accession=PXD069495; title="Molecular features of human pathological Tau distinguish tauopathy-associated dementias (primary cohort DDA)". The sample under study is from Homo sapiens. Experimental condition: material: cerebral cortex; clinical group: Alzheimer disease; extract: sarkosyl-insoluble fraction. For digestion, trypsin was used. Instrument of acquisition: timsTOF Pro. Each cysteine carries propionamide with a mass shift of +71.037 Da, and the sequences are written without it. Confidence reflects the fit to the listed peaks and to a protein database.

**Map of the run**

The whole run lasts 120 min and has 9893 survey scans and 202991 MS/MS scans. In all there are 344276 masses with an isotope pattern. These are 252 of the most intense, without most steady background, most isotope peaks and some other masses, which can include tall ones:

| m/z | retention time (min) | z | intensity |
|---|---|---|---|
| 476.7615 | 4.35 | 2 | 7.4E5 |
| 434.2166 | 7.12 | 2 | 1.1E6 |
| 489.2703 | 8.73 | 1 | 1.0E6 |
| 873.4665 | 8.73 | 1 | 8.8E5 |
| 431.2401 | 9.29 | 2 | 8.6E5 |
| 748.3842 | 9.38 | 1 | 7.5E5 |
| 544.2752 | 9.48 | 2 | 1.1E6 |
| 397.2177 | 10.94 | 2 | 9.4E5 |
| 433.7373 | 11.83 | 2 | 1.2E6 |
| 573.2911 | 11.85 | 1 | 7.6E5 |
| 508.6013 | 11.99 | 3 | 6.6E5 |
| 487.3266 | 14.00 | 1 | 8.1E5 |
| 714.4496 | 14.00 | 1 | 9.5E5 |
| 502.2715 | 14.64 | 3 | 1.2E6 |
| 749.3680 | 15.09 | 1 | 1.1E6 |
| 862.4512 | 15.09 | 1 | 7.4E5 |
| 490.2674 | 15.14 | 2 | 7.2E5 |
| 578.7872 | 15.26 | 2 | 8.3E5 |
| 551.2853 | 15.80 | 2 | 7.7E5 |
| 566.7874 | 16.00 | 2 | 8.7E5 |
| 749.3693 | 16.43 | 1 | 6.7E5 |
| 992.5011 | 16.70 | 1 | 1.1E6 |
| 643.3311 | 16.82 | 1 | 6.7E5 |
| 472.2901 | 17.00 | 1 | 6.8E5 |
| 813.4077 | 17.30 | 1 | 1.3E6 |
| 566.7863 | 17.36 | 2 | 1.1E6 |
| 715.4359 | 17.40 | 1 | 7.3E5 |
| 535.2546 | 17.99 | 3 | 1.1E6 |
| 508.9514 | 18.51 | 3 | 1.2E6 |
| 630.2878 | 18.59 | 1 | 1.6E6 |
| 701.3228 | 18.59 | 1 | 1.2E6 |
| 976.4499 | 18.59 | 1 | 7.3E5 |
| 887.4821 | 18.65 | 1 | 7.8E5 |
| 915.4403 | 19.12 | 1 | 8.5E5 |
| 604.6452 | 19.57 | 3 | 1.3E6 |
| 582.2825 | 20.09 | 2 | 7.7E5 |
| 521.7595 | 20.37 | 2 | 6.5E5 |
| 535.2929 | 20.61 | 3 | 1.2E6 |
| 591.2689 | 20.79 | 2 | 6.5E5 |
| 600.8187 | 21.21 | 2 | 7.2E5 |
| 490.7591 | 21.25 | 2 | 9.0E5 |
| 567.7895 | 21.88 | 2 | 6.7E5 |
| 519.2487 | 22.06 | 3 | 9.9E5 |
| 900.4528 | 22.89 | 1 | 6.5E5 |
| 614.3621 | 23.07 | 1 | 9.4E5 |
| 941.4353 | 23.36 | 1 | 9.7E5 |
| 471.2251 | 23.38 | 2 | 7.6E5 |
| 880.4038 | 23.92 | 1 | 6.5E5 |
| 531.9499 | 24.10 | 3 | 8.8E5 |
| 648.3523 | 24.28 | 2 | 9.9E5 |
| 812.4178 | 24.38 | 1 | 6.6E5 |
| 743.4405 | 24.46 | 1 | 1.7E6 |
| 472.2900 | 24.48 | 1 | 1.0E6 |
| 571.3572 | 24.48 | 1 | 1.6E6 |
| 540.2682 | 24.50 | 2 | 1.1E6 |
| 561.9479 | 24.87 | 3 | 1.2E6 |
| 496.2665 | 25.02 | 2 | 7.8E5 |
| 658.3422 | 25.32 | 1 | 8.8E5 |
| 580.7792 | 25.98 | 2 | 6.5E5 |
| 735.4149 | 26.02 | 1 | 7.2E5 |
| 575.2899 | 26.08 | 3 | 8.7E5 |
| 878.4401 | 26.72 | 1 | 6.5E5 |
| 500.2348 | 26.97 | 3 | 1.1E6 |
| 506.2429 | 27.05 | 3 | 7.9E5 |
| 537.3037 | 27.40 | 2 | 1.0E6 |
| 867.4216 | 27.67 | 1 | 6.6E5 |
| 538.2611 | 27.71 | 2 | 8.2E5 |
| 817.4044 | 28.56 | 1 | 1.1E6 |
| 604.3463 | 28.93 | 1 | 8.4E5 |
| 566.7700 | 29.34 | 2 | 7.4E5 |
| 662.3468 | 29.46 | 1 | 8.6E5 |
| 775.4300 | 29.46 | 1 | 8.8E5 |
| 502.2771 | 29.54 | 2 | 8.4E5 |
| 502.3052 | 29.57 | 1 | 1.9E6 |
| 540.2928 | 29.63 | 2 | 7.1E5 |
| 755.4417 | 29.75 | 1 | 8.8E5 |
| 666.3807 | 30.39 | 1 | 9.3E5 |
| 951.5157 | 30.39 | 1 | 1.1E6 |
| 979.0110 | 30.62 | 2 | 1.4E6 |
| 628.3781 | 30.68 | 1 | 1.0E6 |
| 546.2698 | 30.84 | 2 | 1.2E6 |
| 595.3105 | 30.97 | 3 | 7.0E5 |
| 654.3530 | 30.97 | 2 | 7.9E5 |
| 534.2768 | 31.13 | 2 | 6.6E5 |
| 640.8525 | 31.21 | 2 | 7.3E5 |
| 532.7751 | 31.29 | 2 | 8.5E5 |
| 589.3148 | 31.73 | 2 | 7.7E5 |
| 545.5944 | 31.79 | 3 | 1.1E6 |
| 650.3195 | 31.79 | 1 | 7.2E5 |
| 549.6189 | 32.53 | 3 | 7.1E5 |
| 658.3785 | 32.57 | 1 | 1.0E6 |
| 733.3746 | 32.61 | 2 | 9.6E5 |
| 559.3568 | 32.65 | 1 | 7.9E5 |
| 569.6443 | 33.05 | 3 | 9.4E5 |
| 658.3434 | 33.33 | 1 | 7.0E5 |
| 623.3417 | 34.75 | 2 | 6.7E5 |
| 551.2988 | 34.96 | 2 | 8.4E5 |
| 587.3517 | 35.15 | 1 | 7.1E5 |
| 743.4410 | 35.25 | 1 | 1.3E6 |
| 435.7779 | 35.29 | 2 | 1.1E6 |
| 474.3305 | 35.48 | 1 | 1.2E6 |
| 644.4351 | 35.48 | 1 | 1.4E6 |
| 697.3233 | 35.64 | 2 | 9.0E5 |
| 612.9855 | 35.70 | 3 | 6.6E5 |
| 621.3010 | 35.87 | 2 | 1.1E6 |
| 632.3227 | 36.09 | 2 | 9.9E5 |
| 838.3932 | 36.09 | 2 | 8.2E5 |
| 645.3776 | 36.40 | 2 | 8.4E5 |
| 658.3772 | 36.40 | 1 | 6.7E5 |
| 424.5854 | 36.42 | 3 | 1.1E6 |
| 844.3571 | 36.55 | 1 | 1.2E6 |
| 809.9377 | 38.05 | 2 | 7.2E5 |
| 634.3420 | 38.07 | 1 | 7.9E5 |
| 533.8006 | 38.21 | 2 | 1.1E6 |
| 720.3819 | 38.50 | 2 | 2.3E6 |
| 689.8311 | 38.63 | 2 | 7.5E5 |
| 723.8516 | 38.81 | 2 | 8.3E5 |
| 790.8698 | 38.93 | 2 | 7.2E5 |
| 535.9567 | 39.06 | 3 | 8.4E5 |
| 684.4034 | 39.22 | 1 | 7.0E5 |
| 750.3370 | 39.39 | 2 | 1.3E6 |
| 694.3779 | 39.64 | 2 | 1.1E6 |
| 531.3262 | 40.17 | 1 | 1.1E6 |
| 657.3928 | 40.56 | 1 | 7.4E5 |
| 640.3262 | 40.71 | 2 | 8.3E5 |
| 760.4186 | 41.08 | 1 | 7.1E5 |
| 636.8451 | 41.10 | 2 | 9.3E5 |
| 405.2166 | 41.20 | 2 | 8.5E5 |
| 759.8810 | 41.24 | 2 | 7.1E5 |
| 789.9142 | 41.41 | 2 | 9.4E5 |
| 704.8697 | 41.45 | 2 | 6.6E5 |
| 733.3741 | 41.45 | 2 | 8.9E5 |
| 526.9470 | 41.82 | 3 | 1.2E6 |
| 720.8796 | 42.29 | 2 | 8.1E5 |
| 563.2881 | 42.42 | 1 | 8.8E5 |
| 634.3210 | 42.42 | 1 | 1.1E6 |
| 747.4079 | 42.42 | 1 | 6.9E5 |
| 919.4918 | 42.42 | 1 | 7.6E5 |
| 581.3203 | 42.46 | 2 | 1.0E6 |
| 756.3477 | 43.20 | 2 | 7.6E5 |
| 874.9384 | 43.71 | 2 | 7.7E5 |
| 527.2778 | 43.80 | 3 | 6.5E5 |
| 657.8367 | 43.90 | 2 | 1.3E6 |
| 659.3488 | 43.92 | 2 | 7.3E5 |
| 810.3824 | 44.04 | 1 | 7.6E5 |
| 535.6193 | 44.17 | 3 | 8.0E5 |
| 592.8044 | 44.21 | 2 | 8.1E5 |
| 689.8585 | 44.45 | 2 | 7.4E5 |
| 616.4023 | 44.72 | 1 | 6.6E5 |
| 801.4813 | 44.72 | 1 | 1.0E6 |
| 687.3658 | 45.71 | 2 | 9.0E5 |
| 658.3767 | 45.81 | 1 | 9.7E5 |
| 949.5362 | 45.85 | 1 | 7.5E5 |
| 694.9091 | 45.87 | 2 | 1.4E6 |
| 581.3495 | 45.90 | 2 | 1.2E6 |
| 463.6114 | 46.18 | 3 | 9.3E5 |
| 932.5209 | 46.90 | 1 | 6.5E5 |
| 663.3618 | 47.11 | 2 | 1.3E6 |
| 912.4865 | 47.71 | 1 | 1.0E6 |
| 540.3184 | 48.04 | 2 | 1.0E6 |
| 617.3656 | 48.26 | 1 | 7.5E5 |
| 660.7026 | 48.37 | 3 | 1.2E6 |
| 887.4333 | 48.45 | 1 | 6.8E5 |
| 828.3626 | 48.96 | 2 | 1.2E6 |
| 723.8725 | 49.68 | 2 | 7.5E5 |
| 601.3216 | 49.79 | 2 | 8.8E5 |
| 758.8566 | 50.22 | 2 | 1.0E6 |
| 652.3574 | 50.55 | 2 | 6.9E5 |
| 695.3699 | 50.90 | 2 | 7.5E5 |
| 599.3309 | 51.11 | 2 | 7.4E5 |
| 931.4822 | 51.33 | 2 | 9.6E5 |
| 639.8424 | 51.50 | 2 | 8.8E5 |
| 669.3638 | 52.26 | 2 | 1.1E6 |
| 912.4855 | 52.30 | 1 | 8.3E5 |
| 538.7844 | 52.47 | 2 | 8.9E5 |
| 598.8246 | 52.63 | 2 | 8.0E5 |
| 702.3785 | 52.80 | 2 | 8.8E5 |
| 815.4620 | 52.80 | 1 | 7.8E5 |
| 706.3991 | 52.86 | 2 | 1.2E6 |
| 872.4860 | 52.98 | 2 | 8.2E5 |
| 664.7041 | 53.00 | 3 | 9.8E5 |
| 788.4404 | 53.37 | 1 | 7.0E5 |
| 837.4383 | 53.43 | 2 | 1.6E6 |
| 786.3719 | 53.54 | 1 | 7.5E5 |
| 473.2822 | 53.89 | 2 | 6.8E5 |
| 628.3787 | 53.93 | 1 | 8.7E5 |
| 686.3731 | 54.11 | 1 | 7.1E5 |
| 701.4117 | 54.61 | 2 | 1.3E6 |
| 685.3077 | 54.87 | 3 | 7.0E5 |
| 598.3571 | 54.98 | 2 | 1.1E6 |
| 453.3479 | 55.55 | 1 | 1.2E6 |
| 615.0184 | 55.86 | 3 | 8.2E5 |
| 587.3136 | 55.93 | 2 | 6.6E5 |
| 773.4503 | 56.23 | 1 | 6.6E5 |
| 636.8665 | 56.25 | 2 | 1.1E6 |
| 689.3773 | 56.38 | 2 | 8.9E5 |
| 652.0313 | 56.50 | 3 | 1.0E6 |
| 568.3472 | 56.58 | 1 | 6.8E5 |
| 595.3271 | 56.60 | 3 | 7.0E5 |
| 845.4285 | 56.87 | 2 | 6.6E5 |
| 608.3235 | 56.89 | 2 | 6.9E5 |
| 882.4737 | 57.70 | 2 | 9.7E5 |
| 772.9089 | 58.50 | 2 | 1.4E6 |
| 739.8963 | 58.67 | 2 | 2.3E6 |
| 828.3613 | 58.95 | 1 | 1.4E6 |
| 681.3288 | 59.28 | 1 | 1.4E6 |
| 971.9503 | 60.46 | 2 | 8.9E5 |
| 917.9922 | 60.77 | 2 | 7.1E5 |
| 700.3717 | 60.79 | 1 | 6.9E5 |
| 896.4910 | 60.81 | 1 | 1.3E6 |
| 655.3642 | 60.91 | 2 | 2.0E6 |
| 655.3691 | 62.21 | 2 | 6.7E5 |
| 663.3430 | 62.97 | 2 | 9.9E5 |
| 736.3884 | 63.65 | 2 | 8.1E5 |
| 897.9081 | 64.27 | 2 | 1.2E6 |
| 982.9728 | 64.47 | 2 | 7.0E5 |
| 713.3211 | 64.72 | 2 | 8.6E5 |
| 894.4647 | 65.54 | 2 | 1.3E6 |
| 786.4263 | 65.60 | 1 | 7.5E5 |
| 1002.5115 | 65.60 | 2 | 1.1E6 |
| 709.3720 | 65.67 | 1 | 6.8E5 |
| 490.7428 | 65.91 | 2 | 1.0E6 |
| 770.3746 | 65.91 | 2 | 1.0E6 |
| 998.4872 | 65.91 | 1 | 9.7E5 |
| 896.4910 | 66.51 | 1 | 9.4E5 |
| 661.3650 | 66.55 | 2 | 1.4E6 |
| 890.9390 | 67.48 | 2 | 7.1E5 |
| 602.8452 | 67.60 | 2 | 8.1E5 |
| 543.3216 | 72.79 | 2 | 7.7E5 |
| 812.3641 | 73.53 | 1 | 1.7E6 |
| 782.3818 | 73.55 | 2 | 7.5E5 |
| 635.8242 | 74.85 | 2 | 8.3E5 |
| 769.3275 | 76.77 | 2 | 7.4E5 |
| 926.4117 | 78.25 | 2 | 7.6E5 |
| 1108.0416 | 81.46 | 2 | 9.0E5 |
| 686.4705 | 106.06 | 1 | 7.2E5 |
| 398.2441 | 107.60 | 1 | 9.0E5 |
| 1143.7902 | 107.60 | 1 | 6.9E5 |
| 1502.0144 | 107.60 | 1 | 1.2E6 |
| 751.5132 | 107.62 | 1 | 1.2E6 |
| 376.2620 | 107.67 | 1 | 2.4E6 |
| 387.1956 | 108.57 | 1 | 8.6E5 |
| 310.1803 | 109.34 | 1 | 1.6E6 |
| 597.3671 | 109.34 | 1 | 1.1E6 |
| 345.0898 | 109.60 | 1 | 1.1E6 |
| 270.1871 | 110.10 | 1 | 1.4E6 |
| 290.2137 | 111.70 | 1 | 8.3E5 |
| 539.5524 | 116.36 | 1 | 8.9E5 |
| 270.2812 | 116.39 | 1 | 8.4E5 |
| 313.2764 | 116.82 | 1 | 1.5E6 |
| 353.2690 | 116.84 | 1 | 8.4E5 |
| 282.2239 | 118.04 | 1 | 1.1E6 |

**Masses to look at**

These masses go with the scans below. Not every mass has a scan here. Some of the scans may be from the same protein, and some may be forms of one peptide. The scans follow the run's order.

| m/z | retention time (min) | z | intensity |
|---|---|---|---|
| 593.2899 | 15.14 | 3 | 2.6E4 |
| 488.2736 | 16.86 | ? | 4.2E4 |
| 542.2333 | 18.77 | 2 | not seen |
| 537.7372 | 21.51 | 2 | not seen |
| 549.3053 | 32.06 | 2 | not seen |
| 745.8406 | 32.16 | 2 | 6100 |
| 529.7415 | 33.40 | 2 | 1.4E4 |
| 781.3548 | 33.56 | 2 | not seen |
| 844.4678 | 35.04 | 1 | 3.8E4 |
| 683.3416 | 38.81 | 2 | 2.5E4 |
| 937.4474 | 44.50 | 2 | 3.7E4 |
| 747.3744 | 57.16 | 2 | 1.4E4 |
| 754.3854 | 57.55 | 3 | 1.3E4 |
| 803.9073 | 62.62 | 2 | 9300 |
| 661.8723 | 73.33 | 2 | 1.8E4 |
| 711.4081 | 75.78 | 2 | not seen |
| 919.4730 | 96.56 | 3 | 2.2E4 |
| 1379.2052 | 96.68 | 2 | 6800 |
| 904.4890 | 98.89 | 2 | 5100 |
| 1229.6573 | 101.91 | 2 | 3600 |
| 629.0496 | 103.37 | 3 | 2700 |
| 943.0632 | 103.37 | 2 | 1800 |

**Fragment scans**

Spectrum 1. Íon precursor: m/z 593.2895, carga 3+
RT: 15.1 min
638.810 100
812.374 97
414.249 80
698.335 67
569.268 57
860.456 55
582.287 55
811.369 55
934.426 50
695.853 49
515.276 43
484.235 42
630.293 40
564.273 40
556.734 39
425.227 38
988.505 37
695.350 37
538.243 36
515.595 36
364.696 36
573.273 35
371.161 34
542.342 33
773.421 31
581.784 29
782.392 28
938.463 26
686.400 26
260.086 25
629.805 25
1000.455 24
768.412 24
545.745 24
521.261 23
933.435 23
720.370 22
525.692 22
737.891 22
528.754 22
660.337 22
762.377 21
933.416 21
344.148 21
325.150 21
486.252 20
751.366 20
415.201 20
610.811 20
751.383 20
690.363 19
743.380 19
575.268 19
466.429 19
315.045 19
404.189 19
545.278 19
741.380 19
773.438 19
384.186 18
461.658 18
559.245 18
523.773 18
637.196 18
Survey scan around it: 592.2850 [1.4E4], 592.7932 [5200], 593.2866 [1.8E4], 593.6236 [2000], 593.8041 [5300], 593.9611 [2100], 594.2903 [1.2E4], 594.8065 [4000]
Candidate: DTATLNCQSSGSKPAAR, 99%
Fragment assignments: 638.810 y12(2+), 414.249 y4, 860.456 y9, 695.853 y13(2+) iso1, 484.235 b5-18, 630.293 y12-17(2+), 988.505 y10, 695.350 y13(2+), 573.273 y11-17(2+), 371.161 b4-18, 542.342 y5, 773.421 y8, 581.784 y11(2+), 686.400 y7, 629.805 y12-18(2+), 521.261 y15(3+), 486.252 y10-17(2+)

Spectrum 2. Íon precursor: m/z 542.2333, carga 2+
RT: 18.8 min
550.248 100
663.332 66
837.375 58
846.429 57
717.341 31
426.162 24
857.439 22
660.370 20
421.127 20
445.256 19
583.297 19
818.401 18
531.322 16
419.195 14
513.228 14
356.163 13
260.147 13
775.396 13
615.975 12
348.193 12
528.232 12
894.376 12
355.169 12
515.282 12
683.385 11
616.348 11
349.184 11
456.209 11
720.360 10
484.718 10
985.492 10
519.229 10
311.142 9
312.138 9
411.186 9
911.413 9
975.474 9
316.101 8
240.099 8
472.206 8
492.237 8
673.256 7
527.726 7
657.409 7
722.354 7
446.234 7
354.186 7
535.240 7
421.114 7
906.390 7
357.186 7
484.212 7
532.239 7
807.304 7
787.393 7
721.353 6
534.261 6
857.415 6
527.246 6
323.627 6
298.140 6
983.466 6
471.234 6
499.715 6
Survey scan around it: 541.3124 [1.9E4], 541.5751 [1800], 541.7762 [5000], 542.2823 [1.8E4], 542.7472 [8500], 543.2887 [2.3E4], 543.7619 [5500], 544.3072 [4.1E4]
Candidate: DMCLSDSNK, 98%
Fragment assignments: 550.248 y5, 663.332 y6, 837.375 y7, 421.127 b3, 419.195 y7(2+), 348.193 y3, 484.718 y8(2+), 532.239 y5-18

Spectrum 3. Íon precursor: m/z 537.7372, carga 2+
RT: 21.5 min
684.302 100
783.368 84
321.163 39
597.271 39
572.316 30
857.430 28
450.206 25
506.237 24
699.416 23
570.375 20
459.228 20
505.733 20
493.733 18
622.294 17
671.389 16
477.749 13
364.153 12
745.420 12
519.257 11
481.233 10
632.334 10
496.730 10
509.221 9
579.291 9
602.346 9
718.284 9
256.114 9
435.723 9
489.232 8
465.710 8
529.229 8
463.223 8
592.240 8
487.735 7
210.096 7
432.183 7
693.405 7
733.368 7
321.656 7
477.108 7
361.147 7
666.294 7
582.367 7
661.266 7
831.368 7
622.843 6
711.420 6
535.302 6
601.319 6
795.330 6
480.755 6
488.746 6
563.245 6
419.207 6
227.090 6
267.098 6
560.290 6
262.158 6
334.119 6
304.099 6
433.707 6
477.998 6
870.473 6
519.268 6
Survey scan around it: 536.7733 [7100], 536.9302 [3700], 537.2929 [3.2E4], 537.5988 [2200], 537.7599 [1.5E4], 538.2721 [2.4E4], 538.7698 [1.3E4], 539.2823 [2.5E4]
Candidate: GSM(ox)VSFECK, 99%
Fragment assignments: 684.302 y5, 783.368 y6, 321.163 y2, 597.271 y4, 450.206 y3, 506.237 precursor-64(2+) iso1, 505.733 precursor-64(2+), 364.153 int. SFE, 509.221 y8(2+), 465.710 y7(2+), 529.229 precursor-17(2+), 463.223 int. VSFE, 432.183 y3-18, 666.294 y5-18, 433.707 y7-64(2+)

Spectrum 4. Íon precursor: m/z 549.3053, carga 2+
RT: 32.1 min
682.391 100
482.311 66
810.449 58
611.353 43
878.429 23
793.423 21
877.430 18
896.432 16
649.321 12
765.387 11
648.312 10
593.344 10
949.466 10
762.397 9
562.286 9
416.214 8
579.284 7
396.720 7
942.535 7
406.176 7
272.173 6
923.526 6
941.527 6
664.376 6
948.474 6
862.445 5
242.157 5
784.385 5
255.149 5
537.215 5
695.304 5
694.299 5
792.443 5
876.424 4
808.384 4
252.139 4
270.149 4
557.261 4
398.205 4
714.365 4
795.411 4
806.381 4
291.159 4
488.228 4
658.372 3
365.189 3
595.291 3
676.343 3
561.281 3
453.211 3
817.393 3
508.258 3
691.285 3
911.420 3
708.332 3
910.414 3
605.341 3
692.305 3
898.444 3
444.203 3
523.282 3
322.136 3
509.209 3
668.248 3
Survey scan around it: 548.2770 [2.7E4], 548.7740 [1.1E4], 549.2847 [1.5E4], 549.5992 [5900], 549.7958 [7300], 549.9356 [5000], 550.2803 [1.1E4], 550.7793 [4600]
Candidate: SSLQAEPLPR, 99%
Fragment assignments: 682.391 y6, 482.311 y4, 810.449 y7, 611.353 y5, 793.423 y7-17, 593.344 y5-18, 416.214 b4, 396.720 y7-18(2+), 272.173 y2, 923.526 y8, 664.376 y6-18, 255.149 y2-17, 792.443 y7-18, 270.149 b3-18, 398.205 b4-18

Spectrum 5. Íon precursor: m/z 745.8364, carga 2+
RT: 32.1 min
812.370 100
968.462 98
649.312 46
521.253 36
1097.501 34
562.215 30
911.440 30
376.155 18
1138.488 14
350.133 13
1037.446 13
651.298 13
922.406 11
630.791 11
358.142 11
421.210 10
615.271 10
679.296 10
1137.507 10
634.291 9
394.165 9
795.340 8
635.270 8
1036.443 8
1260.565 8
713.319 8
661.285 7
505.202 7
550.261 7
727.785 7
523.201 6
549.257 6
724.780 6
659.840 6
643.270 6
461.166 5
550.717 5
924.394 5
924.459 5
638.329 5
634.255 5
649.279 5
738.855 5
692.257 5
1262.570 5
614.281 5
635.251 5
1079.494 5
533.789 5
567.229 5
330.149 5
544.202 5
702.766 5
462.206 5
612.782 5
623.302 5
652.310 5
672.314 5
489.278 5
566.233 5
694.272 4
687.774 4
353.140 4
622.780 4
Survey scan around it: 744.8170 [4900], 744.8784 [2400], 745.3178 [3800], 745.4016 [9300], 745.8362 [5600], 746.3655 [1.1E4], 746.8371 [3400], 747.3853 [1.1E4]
Candidate: ETYEGVYQCTAR, 99%
Fragment assignments: 812.370 y6, 968.462 y8, 649.312 y5, 521.253 y4, 1097.501 y9, 562.215 b5-18, 911.440 y7, 376.155 b3-18, 350.133 int. YEG, 651.298 a6, 630.791 y10(2+), 679.296 b6, 394.165 b3, 795.340 y6-17, 1260.565 y10, 661.285 b6-18, 505.202 b4-18, 523.201 b4, 549.257 y9(2+), 1079.494 y9-18, 672.314 y11-18(2+)

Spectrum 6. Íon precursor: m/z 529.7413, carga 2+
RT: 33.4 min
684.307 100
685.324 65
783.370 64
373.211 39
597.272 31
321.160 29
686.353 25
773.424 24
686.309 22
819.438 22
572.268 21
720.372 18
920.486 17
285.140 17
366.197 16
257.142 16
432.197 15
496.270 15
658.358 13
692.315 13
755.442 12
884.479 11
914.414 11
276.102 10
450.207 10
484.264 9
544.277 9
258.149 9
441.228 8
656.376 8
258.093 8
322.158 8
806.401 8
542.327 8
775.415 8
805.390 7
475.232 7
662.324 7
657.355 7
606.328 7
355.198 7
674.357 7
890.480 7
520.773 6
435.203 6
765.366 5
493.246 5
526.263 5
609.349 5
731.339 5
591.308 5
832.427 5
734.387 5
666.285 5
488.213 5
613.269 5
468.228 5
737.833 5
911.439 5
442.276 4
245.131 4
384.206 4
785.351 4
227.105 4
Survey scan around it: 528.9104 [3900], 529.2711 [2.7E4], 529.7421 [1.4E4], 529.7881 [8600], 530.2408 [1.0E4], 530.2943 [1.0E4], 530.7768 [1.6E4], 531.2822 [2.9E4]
Compared with scan 3, the neutral mass is about 15.99 Da lighter. The peaks in common include scan 3's y2, y3, y4, y5 and y6.
Candidate: GSMVSFECK, 99%
Fragment assignments: 684.307 y5, 783.370 y6, 597.272 y4, 321.160 y2, 432.197 y3-18, 914.414 y7, 276.102 b3, 450.207 y3, 258.093 b3-18, 765.366 y6-18
Another precursor seems to contribute: HFVGMLPEK (2+, m/z 529.28): 373.211 y3, 384.206 b3, 441.228 b4, 572.268 b5, 674.357 y6, 773.424 y7

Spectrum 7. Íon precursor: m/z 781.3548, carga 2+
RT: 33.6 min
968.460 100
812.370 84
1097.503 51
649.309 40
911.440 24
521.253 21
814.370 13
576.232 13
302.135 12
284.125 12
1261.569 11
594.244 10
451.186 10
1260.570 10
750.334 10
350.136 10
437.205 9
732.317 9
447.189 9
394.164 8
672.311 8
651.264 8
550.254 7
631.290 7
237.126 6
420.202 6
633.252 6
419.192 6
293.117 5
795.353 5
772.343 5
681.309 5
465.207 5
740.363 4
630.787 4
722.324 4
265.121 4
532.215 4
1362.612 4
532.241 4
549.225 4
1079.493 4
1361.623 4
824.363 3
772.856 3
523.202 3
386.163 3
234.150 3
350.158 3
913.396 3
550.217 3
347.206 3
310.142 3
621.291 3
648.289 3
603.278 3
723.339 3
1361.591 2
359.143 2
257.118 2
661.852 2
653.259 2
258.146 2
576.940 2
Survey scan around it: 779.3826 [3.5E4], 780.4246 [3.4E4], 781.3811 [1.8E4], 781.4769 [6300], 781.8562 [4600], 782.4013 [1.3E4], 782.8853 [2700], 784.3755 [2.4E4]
Against scan 5, the neutral mass is about 71.04 Da heavier. Recurring here: that scan's y4, y5, y6, y7, y8, y9, y10 and y10(2+). Shifted by that mass: that scan's b3 to 465.207 (b4 here), b4 to 594.244 (b5 here), b6 to 750.334 (b7 here).
Candidate: AETYEGVYQCTAR, 99%
Fragment assignments: 968.460 y8, 812.370 y6, 1097.503 y9, 649.309 y5, 911.440 y7, 521.253 y4, 576.232 b5-18, 302.135 b3, 284.125 b3-18, 1261.569 y10 iso1, 594.244 b5, 451.186 int. TYEG, 1260.570 y10, 750.334 b7, 350.136 int. YEG, 437.205 a4, 732.317 b7-18, 447.189 b4-18, 394.164 int. ETY, 672.311 y11-18(2+), 651.264 b6, 631.290 y5-18, 237.126 int. TY-28, 633.252 b6-18, 795.353 y6-17, 772.343 precursor-18(2+), 681.309 y11(2+), 465.207 b4, 630.787 y10(2+), 265.121 int. TY, 1079.493 y9-18, 1361.623 y11, 523.202 int. ETYE, 913.396 b8, 347.206 y3

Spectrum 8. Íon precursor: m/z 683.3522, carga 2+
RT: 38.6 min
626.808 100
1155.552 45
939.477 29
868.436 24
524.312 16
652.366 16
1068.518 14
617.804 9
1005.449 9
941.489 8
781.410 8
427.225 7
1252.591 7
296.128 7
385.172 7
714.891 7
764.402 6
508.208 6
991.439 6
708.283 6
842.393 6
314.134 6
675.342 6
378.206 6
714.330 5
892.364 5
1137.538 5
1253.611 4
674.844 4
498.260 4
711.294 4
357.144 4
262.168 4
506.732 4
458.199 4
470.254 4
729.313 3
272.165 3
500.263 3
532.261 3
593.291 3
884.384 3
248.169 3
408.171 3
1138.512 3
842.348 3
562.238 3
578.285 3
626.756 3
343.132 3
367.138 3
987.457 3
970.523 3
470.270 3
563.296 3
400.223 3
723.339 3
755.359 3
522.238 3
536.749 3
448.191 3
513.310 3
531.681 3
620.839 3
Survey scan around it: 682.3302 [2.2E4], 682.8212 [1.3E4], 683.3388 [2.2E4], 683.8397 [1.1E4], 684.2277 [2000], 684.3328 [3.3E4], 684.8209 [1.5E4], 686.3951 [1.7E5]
Candidate: LPSEASEQYLTK, 99%
Fragment assignments: 626.808 y11(2+), 1155.552 y10, 939.477 y8, 868.436 y7, 524.312 y4, 652.366 y5, 1068.518 y9, 617.804 y11-18(2+), 1005.449 b9, 781.410 y6, 427.225 b4, 1252.591 y11, 385.172 int. PSEA, 842.393 b8, 314.134 int. PSE, 675.342 precursor-17(2+) iso1, 714.330 b7, 1137.538 y10-18, 674.844 precursor-17(2+), 498.260 b5, 1138.512 y10-17, 578.285 y10(2+), 987.457 b9-18

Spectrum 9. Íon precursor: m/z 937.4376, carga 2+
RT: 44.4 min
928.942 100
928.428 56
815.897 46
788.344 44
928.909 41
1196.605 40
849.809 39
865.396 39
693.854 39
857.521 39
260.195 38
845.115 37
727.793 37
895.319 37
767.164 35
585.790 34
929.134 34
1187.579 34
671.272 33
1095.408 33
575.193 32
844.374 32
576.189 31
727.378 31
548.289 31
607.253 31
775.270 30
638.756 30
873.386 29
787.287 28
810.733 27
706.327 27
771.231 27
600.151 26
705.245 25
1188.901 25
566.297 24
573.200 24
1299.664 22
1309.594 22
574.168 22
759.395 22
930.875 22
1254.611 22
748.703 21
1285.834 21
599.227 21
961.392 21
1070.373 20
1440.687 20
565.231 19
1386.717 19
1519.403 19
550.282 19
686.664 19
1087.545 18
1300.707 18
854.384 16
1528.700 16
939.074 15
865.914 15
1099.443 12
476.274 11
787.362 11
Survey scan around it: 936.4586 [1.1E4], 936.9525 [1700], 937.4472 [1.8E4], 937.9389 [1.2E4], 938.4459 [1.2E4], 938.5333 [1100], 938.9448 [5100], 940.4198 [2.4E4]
Candidate: EDDGASIVCSVNHESLK, 90%
Fragment assignments: 928.428 precursor-18(2+), 928.909 precursor-17(2+), 693.854 y12(2+), 260.195 y2, 575.193 b6, 727.378 y6, 1299.664 y11, 961.392 b9, 1440.687 y13-17, 1386.717 y12, 476.274 y4, 787.362 b8

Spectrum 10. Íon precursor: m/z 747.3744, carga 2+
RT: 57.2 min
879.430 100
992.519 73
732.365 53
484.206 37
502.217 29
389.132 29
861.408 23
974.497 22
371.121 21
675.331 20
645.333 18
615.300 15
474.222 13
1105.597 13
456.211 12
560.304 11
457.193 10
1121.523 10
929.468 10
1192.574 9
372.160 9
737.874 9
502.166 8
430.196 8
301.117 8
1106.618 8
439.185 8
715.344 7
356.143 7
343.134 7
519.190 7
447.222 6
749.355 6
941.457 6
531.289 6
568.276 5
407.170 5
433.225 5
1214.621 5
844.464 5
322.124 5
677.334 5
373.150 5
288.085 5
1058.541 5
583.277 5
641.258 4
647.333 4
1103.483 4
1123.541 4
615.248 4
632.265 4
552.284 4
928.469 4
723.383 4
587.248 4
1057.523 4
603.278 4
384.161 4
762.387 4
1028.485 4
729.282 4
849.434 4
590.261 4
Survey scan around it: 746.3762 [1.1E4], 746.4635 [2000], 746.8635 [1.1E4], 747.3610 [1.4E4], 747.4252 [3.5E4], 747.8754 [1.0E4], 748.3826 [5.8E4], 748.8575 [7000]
Candidate: DGDTIIFSNVQER, 99%
Fragment assignments: 879.430 y7, 992.519 y8, 732.365 y6, 484.206 b5-18, 502.217 b5, 389.132 b4, 371.121 b4-18, 645.333 y5, 615.300 b6, 474.222 a5, 1105.597 y9, 715.344 y6-17, 531.289 y4, 288.085 b3

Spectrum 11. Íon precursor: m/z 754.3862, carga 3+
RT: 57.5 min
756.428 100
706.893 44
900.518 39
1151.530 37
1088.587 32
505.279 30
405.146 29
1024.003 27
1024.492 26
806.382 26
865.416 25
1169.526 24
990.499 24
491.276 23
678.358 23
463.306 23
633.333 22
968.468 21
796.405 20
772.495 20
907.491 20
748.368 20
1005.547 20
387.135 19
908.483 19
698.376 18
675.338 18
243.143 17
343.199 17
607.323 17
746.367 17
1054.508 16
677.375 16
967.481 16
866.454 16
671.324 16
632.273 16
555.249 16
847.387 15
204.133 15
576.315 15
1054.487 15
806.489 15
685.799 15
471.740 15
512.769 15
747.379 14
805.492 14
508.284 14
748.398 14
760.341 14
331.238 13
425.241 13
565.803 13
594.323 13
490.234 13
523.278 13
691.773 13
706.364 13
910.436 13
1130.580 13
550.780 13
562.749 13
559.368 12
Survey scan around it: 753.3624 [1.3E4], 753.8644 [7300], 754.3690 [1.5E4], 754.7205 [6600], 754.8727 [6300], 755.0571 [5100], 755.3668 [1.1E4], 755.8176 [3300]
Candidate: TLQIIHVSEADSGNYQCIAK, 99%
Fragment assignments: 1151.530 y10-18, 505.279 y4, 1024.003 y18(2+), 806.382 b15-17(2+), 1169.526 y10, 463.306 int. IIHV, 633.333 y5, 796.405 y6, 748.368 precursor-18(3+), 343.199 b3, 1054.508 y9, 967.481 y8, 806.489 b7 iso1, 805.492 b7, 331.238 y3, 910.436 y7
Another precursor seems to contribute: CTELNQAWSSLGK (2+, m/z 754.36): 405.146 b3, 632.273 b5, 748.398 y7, 990.499 y9

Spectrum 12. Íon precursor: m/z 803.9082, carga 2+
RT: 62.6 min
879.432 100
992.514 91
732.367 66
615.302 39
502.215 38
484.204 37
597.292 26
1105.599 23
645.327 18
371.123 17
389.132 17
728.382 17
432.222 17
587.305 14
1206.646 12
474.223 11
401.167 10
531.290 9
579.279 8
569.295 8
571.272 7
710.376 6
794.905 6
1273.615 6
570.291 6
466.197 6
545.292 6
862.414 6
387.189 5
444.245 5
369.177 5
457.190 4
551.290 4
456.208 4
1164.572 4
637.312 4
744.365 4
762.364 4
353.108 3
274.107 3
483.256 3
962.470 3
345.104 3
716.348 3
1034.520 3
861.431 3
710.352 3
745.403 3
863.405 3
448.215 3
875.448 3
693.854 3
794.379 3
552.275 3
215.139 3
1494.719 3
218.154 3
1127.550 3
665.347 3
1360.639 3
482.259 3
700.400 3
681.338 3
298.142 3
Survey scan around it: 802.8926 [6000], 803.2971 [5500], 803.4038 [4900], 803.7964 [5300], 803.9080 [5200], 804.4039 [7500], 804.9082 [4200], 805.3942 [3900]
Relative to scan 10, the neutral mass is about 113.07 Da heavier. Shared peaks include that scan's y4, y5, y6, y7, y8 and y9. Moved by the same mass: scan 10's b6 to 728.382 (b7 here).
Candidate: IDGDTIIFSNVQER, 99%
Fragment assignments: 879.432 y7, 992.514 y8, 732.367 y6, 615.302 b6, 502.215 b5, 484.204 b5-18, 597.292 b6-18, 1105.599 y9, 645.327 y5, 389.132 int. DGDT, 728.382 b7, 432.222 y3, 587.305 a6, 1206.646 y10, 474.223 a5, 401.167 b4, 531.290 y4, 710.376 b7-18, 794.905 precursor-18(2+), 862.414 y7-17, 387.189 int. GDTI, 962.470 b9, 861.431 y7-18, 875.448 b8, 215.139 int. TI, 681.338 y12-17(2+)

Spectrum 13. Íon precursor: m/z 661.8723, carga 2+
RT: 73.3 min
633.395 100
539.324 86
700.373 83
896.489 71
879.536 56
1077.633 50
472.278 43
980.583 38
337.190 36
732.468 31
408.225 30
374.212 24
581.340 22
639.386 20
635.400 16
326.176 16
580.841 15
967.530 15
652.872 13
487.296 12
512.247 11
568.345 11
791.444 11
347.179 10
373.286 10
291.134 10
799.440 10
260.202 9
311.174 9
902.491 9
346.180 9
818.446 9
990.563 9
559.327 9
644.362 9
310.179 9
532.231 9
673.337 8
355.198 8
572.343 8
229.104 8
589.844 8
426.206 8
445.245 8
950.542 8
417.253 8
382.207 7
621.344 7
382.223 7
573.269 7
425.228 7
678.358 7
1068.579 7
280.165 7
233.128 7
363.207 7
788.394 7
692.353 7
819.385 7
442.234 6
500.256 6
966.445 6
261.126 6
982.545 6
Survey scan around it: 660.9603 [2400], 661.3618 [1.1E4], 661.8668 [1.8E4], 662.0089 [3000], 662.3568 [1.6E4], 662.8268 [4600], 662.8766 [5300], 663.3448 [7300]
Candidate: SGTPTFVPYLIK, 99%
Fragment assignments: 633.395 y5, 539.324 y9(2+), 879.536 y7, 1077.633 y9, 980.583 y8, 732.468 y6, 581.340 y10-17(2+), 580.841 y10-18(2+), 652.872 precursor-18(2+), 487.296 int. PYLI, 373.286 y3, 260.202 y2, 589.844 y10(2+), 426.206 b5-18, 445.245 int. PTFV, 573.269 b6-18

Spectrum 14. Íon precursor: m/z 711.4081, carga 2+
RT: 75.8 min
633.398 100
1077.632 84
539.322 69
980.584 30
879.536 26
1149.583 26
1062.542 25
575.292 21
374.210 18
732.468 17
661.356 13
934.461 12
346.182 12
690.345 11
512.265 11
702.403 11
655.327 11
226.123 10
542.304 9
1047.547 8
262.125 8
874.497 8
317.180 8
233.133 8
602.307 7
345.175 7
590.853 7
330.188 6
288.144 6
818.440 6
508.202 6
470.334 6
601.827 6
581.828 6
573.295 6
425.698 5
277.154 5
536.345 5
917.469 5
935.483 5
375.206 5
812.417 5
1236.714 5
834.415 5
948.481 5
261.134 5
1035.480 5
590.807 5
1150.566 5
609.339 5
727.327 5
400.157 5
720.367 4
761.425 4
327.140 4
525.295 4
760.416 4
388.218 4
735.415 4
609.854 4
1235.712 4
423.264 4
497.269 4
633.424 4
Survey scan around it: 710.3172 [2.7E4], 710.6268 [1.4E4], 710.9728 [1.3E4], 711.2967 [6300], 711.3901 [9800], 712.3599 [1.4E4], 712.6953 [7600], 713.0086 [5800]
Against scan 13, the neutral mass is about 99.07 Da heavier. Shared peaks include that scan's y5, y6, y7, y8, y9 and y9(2+).
Candidate: VSGTPTFVPYLIK, 99%
Fragment assignments: 633.398 y5, 1077.632 y9, 539.322 y9(2+), 980.584 y8, 879.536 y7, 374.210 int. PYL, 732.468 y6, 690.345 b7, 702.403 precursor-18(2+), 317.180 a4, 345.175 b4, 277.154 int. YL, 536.345 y4, 1236.714 y11 iso1, 1235.712 y11

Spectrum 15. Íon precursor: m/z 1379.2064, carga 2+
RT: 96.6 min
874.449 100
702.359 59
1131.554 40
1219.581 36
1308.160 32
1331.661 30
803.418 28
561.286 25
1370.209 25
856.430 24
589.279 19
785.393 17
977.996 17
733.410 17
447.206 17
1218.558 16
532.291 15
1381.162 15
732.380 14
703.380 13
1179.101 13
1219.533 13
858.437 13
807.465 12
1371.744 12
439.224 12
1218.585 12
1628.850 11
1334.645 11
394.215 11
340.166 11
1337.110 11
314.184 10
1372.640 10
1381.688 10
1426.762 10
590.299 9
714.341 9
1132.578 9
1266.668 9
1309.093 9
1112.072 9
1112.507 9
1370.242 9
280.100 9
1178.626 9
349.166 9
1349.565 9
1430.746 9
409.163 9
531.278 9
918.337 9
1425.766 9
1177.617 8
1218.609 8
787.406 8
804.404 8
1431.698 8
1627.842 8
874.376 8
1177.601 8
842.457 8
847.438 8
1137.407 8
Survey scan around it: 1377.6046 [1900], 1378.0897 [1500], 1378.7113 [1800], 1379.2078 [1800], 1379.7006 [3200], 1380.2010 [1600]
Candidate: AAPYWITAPQN(deam)LVLSPGEDGTLICR, 55%; or AAPYWITAPQNLVLSPGEDGTLICR isolated at M+1, 15%; or AAPYWITAPQ(deam)NLVLSPGEDGTLICR, 15%
Fragment assignments (top candidate): 874.449 b8, 702.359 b6, 1131.554 y10, 1308.160 y23(2+), 1331.661 y12, 803.418 b7, 561.286 a5, 1370.209 precursor-18(2+), 856.430 b8-18, 589.279 b5, 785.393 b7-18, 977.996 y18(2+), 733.410 y6, 447.206 int. PYW, 1218.585 y11, 1426.762 b13, 349.166 y2, 1430.746 y13

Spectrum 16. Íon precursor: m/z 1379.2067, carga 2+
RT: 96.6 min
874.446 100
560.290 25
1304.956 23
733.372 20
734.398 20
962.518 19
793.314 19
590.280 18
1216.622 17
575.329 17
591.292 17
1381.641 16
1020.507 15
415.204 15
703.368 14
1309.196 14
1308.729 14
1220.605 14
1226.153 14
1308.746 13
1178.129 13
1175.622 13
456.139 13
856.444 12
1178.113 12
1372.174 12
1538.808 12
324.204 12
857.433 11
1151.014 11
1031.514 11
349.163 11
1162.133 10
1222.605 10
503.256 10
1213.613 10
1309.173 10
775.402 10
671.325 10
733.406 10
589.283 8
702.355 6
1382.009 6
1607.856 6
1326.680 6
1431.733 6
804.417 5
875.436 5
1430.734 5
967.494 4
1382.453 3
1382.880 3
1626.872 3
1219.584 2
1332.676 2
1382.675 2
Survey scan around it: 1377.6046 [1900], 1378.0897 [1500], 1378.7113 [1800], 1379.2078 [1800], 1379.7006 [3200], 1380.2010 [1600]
Candidate: unassigned

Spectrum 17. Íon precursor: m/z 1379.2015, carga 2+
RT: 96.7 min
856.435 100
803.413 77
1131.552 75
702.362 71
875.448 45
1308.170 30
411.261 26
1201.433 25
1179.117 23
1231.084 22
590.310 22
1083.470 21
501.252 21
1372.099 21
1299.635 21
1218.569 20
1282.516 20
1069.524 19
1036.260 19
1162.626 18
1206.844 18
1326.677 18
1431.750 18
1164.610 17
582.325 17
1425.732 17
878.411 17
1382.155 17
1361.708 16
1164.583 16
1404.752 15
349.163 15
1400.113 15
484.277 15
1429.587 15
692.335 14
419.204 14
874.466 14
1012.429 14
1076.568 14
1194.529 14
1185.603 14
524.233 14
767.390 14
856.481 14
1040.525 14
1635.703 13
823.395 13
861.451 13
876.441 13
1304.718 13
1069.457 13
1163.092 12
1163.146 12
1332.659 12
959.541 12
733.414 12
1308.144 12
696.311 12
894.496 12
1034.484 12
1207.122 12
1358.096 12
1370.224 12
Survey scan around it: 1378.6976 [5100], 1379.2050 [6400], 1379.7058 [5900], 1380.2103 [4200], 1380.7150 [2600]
Candidate: AAPYWITAPQN(deam)LVLSPGEDGTLICR, 20%; or AAPYWITAPQ(deam)NLVLSPGEDGTLICR, 5%; or something else, 75%
Same sequence; the site is what is uncertain.
Fragment assignments (top candidate): 856.435 b8-18, 803.413 b7, 1131.552 y10, 702.362 b6, 1308.170 y23(2+), 1299.635 y23-17(2+), 1218.569 y11, 349.163 y2, 1076.568 y20-17(2+), 733.414 y6, 1034.484 y9

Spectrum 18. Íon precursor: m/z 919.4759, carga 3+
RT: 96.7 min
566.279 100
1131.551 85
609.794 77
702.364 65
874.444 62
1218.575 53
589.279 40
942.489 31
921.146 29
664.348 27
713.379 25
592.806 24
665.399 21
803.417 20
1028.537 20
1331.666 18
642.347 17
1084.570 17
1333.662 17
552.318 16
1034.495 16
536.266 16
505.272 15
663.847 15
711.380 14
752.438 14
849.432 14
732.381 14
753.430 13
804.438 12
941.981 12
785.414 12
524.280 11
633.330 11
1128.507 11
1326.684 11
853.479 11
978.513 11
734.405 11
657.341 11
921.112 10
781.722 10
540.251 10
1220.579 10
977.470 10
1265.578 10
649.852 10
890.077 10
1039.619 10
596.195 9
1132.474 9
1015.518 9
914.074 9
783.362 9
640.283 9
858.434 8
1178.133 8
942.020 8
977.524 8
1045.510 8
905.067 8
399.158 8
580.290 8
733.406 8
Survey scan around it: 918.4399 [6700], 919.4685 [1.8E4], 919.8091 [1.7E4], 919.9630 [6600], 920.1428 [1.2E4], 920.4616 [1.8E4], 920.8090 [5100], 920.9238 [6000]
Candidate: AAPYWITAPQNLVLSPGEDGTLICR, 90%
Fragment assignments: 566.279 y10(2+), 1131.551 y10, 609.794 y11(2+), 702.364 b6, 874.444 b8, 1218.575 y11, 589.279 b5, 665.399 int. PQNLVL, 803.417 b7, 1331.666 y12, 1084.570 y20(2+), 552.318 int. PQNLV, 1034.495 y9, 941.981 y17(2+), 1326.684 b12, 657.341 y12-18(2+), 977.470 y8, 977.524 y18(2+), 733.406 y6

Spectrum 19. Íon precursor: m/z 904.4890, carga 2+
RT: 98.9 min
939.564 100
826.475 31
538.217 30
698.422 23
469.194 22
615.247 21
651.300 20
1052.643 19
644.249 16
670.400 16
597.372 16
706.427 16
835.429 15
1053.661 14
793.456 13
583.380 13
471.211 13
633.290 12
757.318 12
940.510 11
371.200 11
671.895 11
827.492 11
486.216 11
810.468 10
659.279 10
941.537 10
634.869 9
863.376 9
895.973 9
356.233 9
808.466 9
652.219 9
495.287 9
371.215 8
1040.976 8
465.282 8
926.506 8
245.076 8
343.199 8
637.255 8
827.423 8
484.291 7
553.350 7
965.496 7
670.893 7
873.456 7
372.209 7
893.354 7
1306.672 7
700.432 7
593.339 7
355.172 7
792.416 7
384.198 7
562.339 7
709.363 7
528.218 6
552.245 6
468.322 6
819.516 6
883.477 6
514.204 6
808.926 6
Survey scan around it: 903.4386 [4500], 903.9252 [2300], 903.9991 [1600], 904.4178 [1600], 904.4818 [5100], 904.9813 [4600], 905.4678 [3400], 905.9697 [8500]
Candidate: (pyro)-QLEDCLILQTLLHSK, 99%
Fragment assignments: 939.564 y8, 826.475 y7, 698.422 y6, 469.194 b4, 1052.643 y9, 670.400 y11(2+), 597.372 y5, 583.380 y10(2+), 371.200 y3, 895.973 precursor-17(2+), 808.466 y7-18, 465.282 int. TLLH, 343.199 int. LQT, 484.291 y4, 1306.672 b11-18, 792.416 y13(2+), 468.322 int. LILQ

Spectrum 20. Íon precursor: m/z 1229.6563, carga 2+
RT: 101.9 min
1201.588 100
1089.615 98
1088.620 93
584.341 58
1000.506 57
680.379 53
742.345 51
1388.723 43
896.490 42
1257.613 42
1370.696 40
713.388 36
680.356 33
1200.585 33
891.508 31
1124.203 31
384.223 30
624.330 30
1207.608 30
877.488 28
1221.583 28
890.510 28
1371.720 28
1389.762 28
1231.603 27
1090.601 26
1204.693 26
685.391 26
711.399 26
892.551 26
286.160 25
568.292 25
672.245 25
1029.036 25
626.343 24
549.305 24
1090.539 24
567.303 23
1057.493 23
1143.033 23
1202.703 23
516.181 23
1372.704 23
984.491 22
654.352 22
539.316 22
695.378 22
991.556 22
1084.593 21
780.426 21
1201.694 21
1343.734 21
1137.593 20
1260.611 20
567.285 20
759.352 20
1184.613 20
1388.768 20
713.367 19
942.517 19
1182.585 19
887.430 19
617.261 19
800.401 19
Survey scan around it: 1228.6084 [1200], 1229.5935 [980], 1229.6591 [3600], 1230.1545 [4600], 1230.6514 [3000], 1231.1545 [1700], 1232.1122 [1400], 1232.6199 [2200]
Candidate: GNVLSLECIAEGLPTPIIYWAK, 99%
Fragment assignments: 1089.615 y9 iso1, 1088.620 y9, 584.341 b6, 1000.506 b9, 680.379 y5, 1257.613 b12, 1370.696 b13, 713.388 b7, 1200.585 b11, 891.508 y7 iso1, 384.223 b4, 890.510 y7, 685.391 y12-18(2+), 1029.036 y18-18(2+), 567.303 b6-17, 1202.703 y10 iso1, 695.378 b7-18, 991.556 y8, 1201.694 y10, 567.285 y4, 1182.585 b11-18, 887.430 b8

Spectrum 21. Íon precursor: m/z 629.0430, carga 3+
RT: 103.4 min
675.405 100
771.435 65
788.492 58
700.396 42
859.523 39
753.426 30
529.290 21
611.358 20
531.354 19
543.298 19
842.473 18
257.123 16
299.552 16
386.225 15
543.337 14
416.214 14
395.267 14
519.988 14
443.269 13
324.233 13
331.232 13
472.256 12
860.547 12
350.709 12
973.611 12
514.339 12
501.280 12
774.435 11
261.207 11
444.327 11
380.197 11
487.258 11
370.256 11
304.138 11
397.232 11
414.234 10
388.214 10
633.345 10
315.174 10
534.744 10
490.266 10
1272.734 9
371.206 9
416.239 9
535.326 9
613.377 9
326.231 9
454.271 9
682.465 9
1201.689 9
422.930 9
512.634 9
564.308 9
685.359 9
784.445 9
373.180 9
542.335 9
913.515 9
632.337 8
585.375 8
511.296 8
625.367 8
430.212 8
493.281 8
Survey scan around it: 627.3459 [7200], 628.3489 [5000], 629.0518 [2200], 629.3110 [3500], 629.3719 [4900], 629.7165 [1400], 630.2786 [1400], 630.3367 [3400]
Candidate: AAPILFASAALALGSSLALK, 90%
Fragment assignments: 675.405 y7, 771.435 b8, 788.492 y8, 859.523 y9, 753.426 b8-18, 531.354 y5, 842.473 b9, 395.267 int. APIL, 331.232 y3, 1272.734 y14, 613.377 b6, 542.335 int. PILFA, 913.515 b10, 585.375 a6

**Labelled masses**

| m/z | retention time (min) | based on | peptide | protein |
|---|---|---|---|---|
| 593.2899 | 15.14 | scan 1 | DTATLNCQSSGSKPAAR | CADM3 |
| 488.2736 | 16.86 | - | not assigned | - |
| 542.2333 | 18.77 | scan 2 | DMCLSDSNK | SV2A |
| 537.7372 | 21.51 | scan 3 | GSM(ox)VSFECK | NRCAM |
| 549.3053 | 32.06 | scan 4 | SSLQAEPLPR | RAB3GAP2 |
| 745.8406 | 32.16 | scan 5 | ETYEGVYQCTAR | NRCAM |
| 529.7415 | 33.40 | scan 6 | GSMVSFECK | NRCAM |
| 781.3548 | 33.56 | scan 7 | AETYEGVYQCTAR | NRCAM |
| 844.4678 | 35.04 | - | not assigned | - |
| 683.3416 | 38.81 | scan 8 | LPSEASEQYLTK | NRCAM |
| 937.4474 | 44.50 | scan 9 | EDDGASIVCSVNHESLK | CADM3 |
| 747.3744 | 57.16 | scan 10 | DGDTIIFSNVQER | NRCAM |
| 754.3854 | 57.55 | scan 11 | TLQIIHVSEADSGNYQCIAK | NRCAM |
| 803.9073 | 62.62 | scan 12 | IDGDTIIFSNVQER | NRCAM |
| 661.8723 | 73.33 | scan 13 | SGTPTFVPYLIK | NRCAM |
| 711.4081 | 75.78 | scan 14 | VSGTPTFVPYLIK | NRCAM |
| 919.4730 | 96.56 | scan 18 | AAPYWITAPQNLVLSPGEDGTLICR | NRCAM |
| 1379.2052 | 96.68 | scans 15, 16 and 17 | AAPYWITAPQN(deam)LVLSPGEDGTLICR (modification uncertain) | NRCAM |
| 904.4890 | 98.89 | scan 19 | (pyro)-QLEDCLILQTLLHSK | RAB3GAP2 |
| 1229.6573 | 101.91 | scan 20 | GNVLSLECIAEGLPTPIIYWAK | NRCAM |
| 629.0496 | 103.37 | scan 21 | AAPILFASAALALGSSLALK | SV2A |
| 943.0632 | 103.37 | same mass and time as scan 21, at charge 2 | AAPILFASAALALGSSLALK | SV2A |

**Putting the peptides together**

- Scans 1 and 9: 2 peptides of Cell adhesion molecule 3 (CADM3, Q8N126). These scans cover residues 146-162 and 201-217 of its 398 residues.
- Scans 2 and 21: 2 peptides of Synaptic vesicle glycoprotein 2A (SV2A, Q7L0J3). These scans cover residues 196-204 and 713-732 of its 742 residues.
- Scans 3, 5, 6, 7, 8, 10, 11, 12, 13, 14, 15, 18 and 20: 11 peptides of Neuronal cell adhesion molecule (NRCAM, Q92823). These scans cover residues 114-126, 285-306, 324-343, 359-383, 412-425, 560-568, 731-742 and 808-820 of its 1304 residues. Scan 17 may belong here too.
- Scans 4 and 19: 2 peptides of Rab3 GTPase-activating protein non-catalytic subunit (RAB3GAP2, Q9H2M9). These scans cover residues 892-906 and 915-924 of its 1393 residues.